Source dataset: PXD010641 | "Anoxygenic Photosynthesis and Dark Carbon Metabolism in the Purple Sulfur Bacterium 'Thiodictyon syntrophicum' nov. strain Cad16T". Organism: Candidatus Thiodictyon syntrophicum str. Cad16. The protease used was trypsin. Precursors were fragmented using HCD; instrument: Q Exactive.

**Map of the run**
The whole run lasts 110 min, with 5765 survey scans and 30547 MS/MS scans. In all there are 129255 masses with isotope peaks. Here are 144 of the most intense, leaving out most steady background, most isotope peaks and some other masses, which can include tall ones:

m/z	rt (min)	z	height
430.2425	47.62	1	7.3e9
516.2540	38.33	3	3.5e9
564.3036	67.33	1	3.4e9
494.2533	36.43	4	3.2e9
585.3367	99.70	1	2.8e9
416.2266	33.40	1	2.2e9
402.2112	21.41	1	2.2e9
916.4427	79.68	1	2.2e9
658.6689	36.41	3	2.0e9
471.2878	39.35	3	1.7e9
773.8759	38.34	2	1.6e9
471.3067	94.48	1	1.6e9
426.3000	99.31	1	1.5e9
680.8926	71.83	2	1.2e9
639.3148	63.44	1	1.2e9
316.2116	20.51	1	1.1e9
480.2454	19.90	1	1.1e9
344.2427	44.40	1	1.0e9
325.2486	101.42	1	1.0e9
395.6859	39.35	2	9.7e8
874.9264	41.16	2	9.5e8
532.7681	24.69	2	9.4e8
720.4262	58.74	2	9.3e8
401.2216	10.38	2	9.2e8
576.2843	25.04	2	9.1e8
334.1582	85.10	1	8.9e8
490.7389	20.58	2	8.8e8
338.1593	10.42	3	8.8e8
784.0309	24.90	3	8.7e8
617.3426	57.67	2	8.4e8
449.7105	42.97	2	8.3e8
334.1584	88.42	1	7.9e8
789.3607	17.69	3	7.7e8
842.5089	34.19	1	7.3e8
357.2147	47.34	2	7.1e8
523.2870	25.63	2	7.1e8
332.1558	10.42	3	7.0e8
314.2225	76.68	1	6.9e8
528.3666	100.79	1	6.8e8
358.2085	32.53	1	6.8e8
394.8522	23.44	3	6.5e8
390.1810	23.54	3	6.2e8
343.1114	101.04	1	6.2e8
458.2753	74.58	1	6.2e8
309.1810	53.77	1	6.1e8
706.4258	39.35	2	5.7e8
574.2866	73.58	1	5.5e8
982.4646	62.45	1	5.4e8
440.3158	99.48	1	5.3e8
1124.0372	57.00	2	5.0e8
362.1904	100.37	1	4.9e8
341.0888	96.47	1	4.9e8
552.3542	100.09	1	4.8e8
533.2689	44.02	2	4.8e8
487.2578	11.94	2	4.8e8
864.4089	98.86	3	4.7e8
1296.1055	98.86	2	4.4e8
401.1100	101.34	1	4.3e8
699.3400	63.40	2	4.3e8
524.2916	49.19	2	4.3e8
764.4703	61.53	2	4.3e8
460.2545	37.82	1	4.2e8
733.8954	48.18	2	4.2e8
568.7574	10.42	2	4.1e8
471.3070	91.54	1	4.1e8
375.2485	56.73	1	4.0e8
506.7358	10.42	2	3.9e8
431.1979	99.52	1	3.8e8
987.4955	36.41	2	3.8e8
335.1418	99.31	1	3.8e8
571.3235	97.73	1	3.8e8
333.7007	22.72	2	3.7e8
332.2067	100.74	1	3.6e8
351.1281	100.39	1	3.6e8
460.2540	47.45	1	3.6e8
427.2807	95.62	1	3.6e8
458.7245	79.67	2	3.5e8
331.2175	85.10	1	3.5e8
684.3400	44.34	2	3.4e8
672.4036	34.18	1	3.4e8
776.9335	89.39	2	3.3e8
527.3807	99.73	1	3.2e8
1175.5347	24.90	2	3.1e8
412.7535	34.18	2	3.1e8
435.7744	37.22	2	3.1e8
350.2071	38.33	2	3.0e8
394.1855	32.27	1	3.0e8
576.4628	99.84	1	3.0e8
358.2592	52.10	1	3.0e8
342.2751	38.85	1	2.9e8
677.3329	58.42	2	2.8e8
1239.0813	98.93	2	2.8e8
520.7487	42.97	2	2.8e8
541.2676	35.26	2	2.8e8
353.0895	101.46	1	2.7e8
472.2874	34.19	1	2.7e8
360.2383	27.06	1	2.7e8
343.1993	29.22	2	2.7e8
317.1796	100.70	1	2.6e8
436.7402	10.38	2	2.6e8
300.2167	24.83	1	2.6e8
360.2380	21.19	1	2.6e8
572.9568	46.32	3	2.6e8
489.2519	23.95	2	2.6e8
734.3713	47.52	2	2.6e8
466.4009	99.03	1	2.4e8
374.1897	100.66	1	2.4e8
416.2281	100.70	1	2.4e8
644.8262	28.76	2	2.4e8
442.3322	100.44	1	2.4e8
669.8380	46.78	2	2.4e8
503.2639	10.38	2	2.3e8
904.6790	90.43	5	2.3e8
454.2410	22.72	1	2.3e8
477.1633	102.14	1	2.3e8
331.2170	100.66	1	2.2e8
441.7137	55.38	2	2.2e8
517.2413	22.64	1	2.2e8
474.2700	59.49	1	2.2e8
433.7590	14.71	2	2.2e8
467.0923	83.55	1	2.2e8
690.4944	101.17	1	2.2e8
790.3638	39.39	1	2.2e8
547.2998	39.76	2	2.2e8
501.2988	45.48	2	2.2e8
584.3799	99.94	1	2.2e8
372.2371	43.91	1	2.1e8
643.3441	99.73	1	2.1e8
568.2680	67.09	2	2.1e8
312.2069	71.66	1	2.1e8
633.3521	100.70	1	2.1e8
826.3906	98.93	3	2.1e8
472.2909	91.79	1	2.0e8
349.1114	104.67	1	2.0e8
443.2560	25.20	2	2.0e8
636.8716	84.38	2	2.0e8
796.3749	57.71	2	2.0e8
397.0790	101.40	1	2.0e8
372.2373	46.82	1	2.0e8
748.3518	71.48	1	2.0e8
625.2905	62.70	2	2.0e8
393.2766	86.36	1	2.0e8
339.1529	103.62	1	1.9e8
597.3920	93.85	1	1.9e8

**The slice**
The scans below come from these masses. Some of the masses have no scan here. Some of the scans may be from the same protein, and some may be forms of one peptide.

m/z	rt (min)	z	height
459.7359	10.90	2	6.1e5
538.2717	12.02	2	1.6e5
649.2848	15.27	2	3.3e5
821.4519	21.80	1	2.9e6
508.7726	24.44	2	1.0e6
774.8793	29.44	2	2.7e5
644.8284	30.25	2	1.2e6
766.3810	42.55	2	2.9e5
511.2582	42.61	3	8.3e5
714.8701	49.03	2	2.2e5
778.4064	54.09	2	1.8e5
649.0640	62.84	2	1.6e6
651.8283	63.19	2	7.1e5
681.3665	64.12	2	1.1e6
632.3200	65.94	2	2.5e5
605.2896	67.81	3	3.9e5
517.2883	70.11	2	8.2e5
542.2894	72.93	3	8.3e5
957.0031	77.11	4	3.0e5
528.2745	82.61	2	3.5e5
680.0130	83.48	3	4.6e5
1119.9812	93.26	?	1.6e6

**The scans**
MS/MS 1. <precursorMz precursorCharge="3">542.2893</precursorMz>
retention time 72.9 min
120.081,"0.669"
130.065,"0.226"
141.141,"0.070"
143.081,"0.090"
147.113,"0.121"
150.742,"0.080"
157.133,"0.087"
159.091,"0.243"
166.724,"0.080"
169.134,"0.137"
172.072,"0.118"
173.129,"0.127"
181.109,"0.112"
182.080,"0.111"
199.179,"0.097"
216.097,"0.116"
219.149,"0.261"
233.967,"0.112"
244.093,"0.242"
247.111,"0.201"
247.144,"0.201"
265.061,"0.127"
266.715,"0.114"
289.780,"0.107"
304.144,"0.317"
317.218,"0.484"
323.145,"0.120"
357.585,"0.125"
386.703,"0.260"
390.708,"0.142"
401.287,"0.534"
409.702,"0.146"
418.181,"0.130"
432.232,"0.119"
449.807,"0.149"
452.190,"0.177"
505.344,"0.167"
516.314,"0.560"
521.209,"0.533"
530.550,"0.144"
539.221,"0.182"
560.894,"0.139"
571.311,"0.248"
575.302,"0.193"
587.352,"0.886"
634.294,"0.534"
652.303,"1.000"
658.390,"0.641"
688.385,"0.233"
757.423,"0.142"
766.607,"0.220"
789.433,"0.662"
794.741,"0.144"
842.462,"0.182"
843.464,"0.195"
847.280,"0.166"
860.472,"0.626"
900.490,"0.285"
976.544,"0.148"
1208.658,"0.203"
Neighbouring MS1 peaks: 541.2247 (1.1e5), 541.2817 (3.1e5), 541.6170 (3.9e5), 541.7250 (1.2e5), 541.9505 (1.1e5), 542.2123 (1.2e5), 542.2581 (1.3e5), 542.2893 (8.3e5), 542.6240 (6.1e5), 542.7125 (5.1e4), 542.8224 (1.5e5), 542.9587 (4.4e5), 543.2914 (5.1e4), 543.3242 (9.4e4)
Assigned peaks: 147.113 y1, 317.218 y3, 575.302 y5, 688.385 y6, 789.433 y7, 860.472 y8, 323.145 b3, 452.190 b4, 539.221 b5, 652.303 b6, 386.703 y7-NH3^2, 842.462 y8-H2O, 521.209 b5-H2O, 634.294 b6-H2O, 181.109 a2, 843.464 y8-H2O iso1
Top candidate: HANESLIATIEEGLK, near certain, 99%

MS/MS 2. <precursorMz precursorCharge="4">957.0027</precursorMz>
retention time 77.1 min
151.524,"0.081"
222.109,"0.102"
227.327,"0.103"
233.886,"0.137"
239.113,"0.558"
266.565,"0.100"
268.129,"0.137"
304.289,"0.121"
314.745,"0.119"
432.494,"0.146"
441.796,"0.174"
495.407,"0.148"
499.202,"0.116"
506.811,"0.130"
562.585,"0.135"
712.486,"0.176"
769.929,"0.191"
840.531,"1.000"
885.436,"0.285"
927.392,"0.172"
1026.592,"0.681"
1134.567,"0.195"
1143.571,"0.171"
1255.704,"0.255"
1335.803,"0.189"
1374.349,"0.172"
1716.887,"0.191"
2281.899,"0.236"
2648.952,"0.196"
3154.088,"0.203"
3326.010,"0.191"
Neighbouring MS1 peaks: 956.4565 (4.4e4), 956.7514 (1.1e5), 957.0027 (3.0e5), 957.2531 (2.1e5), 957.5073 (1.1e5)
Assigned peaks: 840.531 y8, 1026.592 y10, 1255.704 y13, 769.929 y16^2, 239.113 b2, 1143.571 b12, 885.436 b18-NH3^2, 1134.567 b23-H2O^2
Top candidate: THPGGPSVTAHTDLVQTSPTSLTPSVGTAADPAVTALLR as its M+1 isotope, toss-up, 60%

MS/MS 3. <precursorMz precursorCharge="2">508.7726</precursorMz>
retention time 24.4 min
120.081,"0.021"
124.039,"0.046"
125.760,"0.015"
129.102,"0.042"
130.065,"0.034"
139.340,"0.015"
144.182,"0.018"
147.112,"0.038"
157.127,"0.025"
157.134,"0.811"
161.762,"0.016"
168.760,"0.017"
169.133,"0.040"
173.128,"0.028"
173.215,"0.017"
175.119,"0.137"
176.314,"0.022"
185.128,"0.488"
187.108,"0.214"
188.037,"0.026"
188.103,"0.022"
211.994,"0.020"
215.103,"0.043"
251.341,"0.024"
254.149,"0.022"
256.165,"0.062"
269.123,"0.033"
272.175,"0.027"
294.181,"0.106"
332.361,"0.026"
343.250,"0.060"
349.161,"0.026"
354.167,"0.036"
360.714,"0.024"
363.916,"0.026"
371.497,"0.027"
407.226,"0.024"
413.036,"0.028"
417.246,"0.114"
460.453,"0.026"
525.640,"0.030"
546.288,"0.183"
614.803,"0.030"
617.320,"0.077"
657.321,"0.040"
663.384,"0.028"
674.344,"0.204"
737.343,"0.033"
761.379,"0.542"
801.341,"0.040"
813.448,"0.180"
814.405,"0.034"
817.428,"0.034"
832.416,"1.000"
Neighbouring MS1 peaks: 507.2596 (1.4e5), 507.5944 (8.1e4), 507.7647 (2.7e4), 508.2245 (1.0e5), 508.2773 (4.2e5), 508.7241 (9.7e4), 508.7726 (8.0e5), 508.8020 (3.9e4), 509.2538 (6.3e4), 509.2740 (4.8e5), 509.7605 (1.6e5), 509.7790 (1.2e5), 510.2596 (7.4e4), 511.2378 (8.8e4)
Assigned peaks: 175.119 y1, 417.246 y3, 546.288 y4, 674.344 y5, 761.379 y6, 832.416 y7, 185.128 b2, 256.165 b3, 657.321 y5-NH3, 814.405 y7-H2O, 157.134 a2
Top candidate: ALASQELER, near certain, 99%

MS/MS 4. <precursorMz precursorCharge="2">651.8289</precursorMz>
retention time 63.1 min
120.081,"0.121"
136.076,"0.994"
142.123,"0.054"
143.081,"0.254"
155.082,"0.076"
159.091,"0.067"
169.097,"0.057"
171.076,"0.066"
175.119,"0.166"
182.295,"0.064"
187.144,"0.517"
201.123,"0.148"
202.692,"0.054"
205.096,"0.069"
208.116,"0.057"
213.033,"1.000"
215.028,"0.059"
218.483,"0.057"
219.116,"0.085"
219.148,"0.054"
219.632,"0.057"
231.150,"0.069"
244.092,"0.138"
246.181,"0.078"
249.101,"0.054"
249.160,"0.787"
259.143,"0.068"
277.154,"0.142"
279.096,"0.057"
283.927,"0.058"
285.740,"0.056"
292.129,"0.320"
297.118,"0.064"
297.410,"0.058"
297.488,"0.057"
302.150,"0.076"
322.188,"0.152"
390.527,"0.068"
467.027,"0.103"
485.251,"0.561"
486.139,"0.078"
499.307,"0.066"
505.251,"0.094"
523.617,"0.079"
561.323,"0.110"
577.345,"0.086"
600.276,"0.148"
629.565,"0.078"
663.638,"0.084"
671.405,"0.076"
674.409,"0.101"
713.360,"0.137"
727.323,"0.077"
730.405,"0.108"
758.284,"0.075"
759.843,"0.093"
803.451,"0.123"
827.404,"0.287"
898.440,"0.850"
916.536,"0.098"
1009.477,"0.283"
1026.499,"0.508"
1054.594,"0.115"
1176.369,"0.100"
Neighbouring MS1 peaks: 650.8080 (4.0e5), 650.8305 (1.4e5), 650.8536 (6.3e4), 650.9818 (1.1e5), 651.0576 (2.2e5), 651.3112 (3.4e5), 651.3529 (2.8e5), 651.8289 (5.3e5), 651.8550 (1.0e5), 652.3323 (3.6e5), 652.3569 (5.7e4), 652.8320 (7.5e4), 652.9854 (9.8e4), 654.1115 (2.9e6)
Assigned peaks: 175.119 y1, 322.188 y2, 485.251 y3, 600.276 y4, 713.360 y5, 827.404 y6, 898.440 y7, 1026.499 y8, 277.154 b2, 1009.477 y8-NH3, 259.143 b2-H2O, 249.160 a2, 279.096 internal DY, 292.129 internal YQ, 120.081 imm(F), 136.076 imm(Y)
Top candidate: LYQANLDYFR, near certain, 99%

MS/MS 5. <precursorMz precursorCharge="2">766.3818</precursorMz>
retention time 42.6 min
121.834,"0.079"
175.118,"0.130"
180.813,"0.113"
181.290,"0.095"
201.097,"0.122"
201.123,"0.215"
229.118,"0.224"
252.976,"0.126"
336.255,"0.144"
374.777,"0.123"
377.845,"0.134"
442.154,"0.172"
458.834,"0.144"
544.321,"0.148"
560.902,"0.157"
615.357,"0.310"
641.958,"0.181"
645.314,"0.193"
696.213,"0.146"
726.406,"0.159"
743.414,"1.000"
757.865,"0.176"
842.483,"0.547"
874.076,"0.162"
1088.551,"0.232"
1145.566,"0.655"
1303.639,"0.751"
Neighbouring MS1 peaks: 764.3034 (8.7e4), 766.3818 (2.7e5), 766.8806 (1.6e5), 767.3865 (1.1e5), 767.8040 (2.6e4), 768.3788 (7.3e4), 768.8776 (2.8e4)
Assigned peaks: 175.118 y1, 544.321 y4, 615.357 y5, 743.414 y6, 842.483 y7, 1088.551 y9, 1145.566 y10, 1303.639 y12, 229.118 b2, 201.123 a2, 757.865 precursor-NH3^2
Top candidate: VESAGDMVQAQQLR, near certain, 99%

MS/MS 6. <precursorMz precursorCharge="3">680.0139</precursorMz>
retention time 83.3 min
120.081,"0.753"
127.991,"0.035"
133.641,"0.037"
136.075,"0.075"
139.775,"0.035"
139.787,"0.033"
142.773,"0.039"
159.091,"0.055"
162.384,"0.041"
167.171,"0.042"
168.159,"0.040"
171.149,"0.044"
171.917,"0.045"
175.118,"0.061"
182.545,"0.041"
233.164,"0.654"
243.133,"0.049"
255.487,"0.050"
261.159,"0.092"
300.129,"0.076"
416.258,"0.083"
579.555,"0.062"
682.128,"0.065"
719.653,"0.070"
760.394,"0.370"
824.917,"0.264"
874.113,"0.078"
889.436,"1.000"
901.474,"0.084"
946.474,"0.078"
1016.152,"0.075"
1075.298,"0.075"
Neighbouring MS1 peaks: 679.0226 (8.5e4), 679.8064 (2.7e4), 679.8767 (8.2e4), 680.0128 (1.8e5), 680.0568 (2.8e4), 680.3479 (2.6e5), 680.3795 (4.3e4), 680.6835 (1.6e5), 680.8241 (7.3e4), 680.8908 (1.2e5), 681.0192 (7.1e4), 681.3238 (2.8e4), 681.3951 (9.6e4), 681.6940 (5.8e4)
Assigned peaks: 175.118 y1, 416.258 y4, 901.474 y8, 760.394 y13^2, 824.917 y14^2, 889.436 y15^2, 261.159 b2, 233.164 a2, 243.133 internal LE, 120.081 imm(F), 136.075 imm(Y)
Top candidate: FLEEYEAVRDQIEAIGR, very likely, 90%

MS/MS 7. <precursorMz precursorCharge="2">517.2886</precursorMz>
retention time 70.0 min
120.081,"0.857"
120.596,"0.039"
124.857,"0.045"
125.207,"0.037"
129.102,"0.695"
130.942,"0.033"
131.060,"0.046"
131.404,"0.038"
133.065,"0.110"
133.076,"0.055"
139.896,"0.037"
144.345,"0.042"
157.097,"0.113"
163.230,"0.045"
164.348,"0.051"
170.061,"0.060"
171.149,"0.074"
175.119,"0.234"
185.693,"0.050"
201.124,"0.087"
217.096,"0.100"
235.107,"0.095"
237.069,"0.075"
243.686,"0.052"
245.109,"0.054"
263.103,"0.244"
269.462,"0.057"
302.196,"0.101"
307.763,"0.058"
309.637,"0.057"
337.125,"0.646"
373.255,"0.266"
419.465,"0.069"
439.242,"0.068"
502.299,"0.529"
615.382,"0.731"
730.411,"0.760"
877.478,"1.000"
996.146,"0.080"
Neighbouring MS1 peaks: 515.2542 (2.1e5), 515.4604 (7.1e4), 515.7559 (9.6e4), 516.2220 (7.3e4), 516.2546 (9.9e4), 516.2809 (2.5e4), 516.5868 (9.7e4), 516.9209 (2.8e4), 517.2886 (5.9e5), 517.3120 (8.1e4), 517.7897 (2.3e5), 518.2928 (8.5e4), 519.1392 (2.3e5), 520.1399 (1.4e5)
Assigned peaks: 175.119 y1, 373.255 y3, 502.299 y4, 615.382 y5, 730.411 y6, 877.478 y7, 439.242 y7^2, 157.097 b2, 129.102 a2, 235.107 internal FD-CO, 263.103 internal FD, 120.081 imm(F)
Top candidate: GVFDIEVVR, near certain, 99%

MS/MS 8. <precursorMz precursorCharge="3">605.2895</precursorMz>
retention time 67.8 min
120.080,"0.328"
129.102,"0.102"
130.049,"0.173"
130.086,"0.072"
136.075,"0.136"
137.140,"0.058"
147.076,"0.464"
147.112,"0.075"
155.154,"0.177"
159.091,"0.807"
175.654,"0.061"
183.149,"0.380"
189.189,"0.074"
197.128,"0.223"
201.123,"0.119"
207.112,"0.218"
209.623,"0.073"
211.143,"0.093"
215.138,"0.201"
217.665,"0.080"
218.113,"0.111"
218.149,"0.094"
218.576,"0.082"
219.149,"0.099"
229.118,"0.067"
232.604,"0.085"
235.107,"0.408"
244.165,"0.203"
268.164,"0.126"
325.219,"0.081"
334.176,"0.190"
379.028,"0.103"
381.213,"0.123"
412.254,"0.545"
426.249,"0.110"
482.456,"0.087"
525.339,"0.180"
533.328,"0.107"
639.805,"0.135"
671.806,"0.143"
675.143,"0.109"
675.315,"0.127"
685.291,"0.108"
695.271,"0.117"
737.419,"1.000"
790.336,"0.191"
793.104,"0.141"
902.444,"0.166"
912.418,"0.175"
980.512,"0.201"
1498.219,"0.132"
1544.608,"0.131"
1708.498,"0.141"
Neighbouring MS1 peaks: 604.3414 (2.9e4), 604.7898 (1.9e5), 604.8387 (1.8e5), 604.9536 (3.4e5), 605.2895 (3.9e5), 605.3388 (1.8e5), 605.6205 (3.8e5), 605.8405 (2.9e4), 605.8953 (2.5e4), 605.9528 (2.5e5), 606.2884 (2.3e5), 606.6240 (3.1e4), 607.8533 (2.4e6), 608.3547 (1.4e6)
Assigned peaks: 147.112 y1, 218.149 y2, 902.444 y8, 671.806 y12^2, 129.102 y1-H2O, 130.086 y1-NH3, 201.123 y2-NH3, 639.805 y12-CH4SO^2, 215.138 a2, 120.080 imm(F)
Top candidate: ELDLTDSHSVM(+15.99)FFGAK as its M+1 isotope, likely, 80%

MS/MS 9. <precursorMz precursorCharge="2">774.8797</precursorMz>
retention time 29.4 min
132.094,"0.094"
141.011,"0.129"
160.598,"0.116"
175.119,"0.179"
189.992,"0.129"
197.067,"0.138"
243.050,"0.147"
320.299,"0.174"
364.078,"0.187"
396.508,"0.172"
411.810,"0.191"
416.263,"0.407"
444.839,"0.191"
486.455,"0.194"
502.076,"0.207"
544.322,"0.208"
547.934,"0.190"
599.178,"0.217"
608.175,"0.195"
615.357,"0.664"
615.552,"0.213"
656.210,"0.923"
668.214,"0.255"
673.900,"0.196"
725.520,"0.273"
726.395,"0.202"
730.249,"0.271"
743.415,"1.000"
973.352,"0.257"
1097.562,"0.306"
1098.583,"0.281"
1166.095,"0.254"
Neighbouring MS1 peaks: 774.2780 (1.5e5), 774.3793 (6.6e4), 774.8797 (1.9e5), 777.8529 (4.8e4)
Assigned peaks: 175.119 y1, 416.263 y3, 544.322 y4, 615.357 y5, 743.415 y6, 726.395 y6-NH3
Top candidate: VESAGDM(+15.99)VQAQQLR as its M+1 isotope, likely, 80%

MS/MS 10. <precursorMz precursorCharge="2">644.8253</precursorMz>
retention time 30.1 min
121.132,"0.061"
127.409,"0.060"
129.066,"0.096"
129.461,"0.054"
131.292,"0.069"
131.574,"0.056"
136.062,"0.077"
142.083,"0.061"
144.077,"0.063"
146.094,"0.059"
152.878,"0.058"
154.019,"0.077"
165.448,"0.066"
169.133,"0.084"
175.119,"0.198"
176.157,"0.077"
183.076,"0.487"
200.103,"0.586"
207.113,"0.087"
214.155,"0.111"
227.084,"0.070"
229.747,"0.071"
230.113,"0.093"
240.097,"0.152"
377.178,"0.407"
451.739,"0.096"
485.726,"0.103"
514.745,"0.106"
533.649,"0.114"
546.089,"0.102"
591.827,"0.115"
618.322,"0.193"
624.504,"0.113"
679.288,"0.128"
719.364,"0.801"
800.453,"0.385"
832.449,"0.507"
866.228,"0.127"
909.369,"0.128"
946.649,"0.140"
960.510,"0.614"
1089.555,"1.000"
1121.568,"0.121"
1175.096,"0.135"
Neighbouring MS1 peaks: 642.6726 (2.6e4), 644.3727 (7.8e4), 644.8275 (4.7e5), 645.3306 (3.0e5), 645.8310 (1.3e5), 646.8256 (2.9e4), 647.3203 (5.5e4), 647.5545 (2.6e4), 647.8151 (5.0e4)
Assigned peaks: 175.119 y1, 377.178 y3, 618.322 y5, 719.364 y6, 832.449 y7, 960.510 y8, 1089.555 y9, 200.103 b2, 183.076 b2-NH3, 230.113 internal TQ
Top candidate: AQEQLTQISDR, very likely, 90%

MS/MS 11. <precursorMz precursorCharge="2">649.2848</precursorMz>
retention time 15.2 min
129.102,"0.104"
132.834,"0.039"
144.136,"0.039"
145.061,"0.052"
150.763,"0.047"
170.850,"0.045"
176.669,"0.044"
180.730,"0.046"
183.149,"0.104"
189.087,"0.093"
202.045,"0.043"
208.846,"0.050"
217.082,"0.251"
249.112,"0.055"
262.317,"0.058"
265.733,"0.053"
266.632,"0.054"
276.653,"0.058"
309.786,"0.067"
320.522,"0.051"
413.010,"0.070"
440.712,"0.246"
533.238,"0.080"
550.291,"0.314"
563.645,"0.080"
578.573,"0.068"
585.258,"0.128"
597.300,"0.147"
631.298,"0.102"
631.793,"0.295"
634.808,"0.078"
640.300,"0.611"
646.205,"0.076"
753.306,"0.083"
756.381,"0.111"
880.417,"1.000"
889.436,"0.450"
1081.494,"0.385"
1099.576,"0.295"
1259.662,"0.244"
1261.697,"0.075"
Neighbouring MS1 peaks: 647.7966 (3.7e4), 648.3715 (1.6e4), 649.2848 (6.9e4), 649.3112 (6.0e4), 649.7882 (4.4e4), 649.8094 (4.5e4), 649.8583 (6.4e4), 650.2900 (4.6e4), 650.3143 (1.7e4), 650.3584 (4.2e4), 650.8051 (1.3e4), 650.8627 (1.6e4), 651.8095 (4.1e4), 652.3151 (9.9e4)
Assigned peaks: 597.300 y5, 880.417 y8, 440.712 y8^2, 1081.494 y11, 217.082 b2, 189.087 a2
Top candidate: SEGGSPGEGYTTR, toss-up, 55%

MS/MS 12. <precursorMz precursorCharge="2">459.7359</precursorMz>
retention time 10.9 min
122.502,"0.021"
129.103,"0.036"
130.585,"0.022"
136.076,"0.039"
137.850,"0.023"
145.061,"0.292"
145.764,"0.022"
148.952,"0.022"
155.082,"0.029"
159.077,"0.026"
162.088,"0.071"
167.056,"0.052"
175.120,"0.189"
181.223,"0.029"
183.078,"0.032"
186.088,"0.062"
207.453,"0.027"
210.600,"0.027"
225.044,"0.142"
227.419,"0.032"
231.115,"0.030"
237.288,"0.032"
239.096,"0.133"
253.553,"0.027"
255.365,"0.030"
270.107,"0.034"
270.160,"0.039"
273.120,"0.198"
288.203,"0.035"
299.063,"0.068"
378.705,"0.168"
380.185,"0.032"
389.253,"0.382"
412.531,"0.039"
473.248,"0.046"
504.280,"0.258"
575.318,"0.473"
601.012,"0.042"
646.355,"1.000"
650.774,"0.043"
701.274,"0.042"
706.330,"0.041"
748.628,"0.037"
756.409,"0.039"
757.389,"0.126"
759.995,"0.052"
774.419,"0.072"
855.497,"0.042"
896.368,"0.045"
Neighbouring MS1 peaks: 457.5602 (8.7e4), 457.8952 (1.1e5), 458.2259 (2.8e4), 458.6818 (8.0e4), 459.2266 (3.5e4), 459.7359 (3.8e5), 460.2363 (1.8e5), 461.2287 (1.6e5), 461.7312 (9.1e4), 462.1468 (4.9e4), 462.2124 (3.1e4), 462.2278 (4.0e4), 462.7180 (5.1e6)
Assigned peaks: 175.120 y1, 288.203 y2, 389.253 y3, 504.280 y4, 575.318 y5, 646.355 y6, 774.419 y7, 145.061 b2, 273.120 b3, 756.409 y7-H2O, 757.389 y7-NH3, 378.705 y7-H2O^2, 186.088 internal GQ
Top candidate: SGQAADTLR, near certain, 99%

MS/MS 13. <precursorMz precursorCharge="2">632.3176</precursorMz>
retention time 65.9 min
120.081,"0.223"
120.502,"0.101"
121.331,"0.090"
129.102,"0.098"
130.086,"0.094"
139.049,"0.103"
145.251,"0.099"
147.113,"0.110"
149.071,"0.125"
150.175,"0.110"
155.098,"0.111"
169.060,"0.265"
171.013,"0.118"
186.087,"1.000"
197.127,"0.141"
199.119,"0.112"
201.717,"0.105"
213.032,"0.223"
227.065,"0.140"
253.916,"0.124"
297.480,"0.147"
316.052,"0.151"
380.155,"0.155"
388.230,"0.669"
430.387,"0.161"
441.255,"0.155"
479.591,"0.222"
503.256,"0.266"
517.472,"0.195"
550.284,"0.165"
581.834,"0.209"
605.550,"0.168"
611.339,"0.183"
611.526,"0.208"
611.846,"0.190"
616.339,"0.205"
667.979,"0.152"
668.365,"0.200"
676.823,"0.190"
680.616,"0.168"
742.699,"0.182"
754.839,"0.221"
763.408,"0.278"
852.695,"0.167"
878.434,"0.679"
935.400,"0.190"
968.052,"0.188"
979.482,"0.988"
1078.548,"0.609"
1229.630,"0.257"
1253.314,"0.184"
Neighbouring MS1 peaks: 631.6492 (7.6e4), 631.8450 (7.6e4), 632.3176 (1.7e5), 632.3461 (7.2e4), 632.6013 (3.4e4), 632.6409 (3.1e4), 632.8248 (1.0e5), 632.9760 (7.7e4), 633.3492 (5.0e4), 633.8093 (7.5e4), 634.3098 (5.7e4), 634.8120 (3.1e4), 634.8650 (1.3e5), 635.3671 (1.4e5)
Assigned peaks: 388.230 y4, 503.256 y5, 616.339 y6, 763.408 y7, 878.434 y8, 979.482 y9, 1078.548 y10, 186.087 b2, 169.060 b2-NH3, 120.081 imm(F)
Top candidate: GQVTDFLDAAAR, near certain, 99%

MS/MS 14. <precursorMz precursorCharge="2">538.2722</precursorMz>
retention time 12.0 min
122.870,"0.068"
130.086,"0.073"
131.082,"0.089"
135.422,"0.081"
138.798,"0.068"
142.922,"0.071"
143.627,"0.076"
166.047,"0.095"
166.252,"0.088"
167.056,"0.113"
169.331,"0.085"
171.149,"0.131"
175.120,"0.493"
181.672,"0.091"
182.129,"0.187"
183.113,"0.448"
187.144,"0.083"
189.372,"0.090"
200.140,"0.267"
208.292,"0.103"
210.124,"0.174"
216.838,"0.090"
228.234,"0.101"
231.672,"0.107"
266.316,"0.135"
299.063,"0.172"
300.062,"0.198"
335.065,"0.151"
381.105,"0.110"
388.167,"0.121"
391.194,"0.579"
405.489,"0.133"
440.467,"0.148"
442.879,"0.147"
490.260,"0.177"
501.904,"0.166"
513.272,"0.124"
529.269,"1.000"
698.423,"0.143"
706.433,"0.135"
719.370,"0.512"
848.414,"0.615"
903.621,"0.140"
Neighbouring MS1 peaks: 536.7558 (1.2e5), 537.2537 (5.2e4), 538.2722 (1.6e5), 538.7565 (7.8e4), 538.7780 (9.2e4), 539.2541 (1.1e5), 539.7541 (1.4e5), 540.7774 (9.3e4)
Assigned peaks: 175.120 y1, 391.194 y3, 490.260 y4, 719.370 y6, 848.414 y7, 210.124 b2-H2O, 200.140 a2, 529.269 precursor-H2O^2
Top candidate: QVETQVSER, very likely, 85%

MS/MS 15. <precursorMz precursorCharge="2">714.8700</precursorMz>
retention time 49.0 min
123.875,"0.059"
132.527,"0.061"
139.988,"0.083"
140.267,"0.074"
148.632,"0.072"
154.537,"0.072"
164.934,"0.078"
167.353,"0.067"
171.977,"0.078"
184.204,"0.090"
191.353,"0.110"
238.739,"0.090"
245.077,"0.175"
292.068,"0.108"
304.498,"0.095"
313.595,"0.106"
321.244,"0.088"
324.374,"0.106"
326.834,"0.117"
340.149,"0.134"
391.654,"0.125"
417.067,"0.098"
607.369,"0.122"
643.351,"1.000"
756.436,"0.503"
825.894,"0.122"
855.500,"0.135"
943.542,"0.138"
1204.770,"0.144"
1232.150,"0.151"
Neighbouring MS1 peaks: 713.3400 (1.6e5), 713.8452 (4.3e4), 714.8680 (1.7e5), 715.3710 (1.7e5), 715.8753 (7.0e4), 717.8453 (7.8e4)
Assigned peaks: 643.351 y6, 756.436 y7, 855.500 y8, 340.149 b3-H2O, 245.077 internal DE
Top candidate: ELDESVIPAQTAR, very likely, 90%

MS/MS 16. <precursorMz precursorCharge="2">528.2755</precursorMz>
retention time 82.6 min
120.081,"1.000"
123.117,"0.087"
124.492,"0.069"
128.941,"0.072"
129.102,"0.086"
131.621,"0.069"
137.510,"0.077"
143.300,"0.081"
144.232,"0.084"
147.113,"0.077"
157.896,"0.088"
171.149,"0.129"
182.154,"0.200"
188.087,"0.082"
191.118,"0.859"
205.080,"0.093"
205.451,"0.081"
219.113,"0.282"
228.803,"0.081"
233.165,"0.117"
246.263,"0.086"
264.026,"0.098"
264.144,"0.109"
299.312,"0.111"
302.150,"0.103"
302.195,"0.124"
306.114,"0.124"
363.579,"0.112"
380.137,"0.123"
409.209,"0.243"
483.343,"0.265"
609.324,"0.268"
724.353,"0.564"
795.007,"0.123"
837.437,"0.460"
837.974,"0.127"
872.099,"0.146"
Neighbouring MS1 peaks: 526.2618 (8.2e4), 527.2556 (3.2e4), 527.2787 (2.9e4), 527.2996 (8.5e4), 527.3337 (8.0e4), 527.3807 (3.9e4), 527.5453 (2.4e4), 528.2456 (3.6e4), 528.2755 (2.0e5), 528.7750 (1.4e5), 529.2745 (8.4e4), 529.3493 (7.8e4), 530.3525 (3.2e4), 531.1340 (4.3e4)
Assigned peaks: 147.113 y1, 409.209 y3, 609.324 y5, 724.353 y6, 837.437 y7, 219.113 b2, 129.102 y1-H2O, 191.118 a2, 120.081 imm(F)
Top candidate: AFLDSIFDK, near certain, 99%

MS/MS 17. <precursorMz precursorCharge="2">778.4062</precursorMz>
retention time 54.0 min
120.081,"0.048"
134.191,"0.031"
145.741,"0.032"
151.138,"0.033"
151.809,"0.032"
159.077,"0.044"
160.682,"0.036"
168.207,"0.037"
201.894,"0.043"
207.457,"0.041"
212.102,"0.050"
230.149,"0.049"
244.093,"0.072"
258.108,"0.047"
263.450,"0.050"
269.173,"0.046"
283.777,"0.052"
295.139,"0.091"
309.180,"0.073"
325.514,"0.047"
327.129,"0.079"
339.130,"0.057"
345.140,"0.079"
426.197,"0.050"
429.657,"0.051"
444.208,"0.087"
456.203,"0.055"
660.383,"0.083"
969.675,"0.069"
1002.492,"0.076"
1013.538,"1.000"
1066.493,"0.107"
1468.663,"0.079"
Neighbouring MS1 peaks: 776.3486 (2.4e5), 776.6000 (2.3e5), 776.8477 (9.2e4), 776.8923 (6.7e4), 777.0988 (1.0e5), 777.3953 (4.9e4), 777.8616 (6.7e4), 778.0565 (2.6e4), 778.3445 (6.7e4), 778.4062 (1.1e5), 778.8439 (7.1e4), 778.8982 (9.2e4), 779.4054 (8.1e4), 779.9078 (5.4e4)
Assigned peaks: 1013.538 y9, 345.140 b4, 444.208 b5, 327.129 b4-H2O, 426.197 b5-H2O, 159.077 a2, 244.093 internal NE
Top candidate: DATGVVPVQANEISR, toss-up, 60%

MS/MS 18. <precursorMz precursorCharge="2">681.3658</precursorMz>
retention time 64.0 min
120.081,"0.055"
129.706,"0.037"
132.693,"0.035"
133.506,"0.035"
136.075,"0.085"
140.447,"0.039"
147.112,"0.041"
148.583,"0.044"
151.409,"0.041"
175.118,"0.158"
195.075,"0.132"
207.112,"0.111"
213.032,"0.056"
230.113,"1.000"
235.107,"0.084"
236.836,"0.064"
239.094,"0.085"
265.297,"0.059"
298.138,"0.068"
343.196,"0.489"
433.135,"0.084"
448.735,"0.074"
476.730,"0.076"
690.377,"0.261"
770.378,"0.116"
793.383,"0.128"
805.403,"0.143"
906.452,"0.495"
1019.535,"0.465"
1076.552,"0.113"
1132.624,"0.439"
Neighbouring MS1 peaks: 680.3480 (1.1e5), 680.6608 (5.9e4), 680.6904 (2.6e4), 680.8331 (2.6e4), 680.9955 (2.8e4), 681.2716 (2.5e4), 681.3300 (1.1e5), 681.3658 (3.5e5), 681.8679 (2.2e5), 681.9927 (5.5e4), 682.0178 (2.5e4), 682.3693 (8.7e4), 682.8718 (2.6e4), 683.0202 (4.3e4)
Assigned peaks: 175.118 y1, 690.377 y6, 805.403 y7, 906.452 y8, 1019.535 y9, 1132.624 y10, 230.113 b2, 343.196 b3
Top candidate: TQLLTDVTSLDR, near certain, 99%

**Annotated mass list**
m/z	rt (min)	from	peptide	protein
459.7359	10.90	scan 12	SGQAADTLR	Toxic anion resistance protein (A0A2K8UCS5)
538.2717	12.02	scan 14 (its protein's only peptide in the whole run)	QVETQVSER	hrcA (rests on one peptide)
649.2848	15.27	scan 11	SEGGSPGEGYTTR (uncertain)	Toxic anion resistance protein (A0A2K8UCS5), if the peptide is right
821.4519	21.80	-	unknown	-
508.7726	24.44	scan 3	ALASQELER	Toxic anion resistance protein (A0A2K8UCS5)
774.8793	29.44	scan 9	VESAGDM(+15.99)VQAQQLR as its M+1 isotope (uncertain)	Toxic anion resistance protein (A0A2K8UCS5), if the peptide is right
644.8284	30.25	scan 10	AQEQLTQISDR	Toxic anion resistance protein (A0A2K8UCS5)
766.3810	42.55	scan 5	VESAGDMVQAQQLR	Toxic anion resistance protein (A0A2K8UCS5)
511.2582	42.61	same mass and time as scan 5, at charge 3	VESAGDMVQAQQLR	Toxic anion resistance protein (A0A2K8UCS5)
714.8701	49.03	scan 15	ELDESVIPAQTAR	Toxic anion resistance protein (A0A2K8UCS5)
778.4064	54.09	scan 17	DATGVVPVQANEISR (uncertain)	AAA family ATPase (A0A2K8U8G6), if the peptide is right
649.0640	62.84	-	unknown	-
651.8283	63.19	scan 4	LYQANLDYFR	Toxic anion resistance protein (A0A2K8UCS5)
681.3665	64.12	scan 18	TQLLTDVTSLDR	Toxic anion resistance protein (A0A2K8UCS5)
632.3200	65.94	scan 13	GQVTDFLDAAAR	AAA family ATPase (A0A2K8U8G6)
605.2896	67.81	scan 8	ELDLTDSHSVM(+15.99)FFGAK as its M+1 isotope (uncertain)	Toxic anion resistance protein (A0A2K8UCS5), if the peptide is right
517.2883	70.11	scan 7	GVFDIEVVR	Toxic anion resistance protein (A0A2K8UCS5)
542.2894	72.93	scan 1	HANESLIATIEEGLK	Toxic anion resistance protein (A0A2K8UCS5)
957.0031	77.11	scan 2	THPGGPSVTAHTDLVQTSPTSLTPSVGTAADPAVTALLR as its M+1 isotope (uncertain)	Toxic anion resistance protein (A0A2K8UCS5), if the peptide is right
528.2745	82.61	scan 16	AFLDSIFDK	AAA family ATPase (A0A2K8U8G6)
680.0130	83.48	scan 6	FLEEYEAVRDQIEAIGR	Toxic anion resistance protein (A0A2K8UCS5)
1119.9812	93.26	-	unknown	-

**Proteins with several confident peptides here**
- Scans 1, 3, 4, 5, 6, 7, 10, 12, 15 and 18: 10 peptides of Toxic anion resistance protein (THSYN_22235, A0A2K8UCS5, Candidatus Thiodictyon). These scans cover residues 64-74, 128-144, 151-172, 187-213, 281-289, 320-343 and 353-361 of its 395 residues. Scans 2, 8, 9 and 11 may belong here too.
- Scans 13 and 16: 2 peptides of AAA family ATPase (THSYN_13420, A0A2K8U8G6, Candidatus Thiodictyon). These scans cover residues 190-198 and 566-577 of its 1084 residues. Scan 17 may belong here too.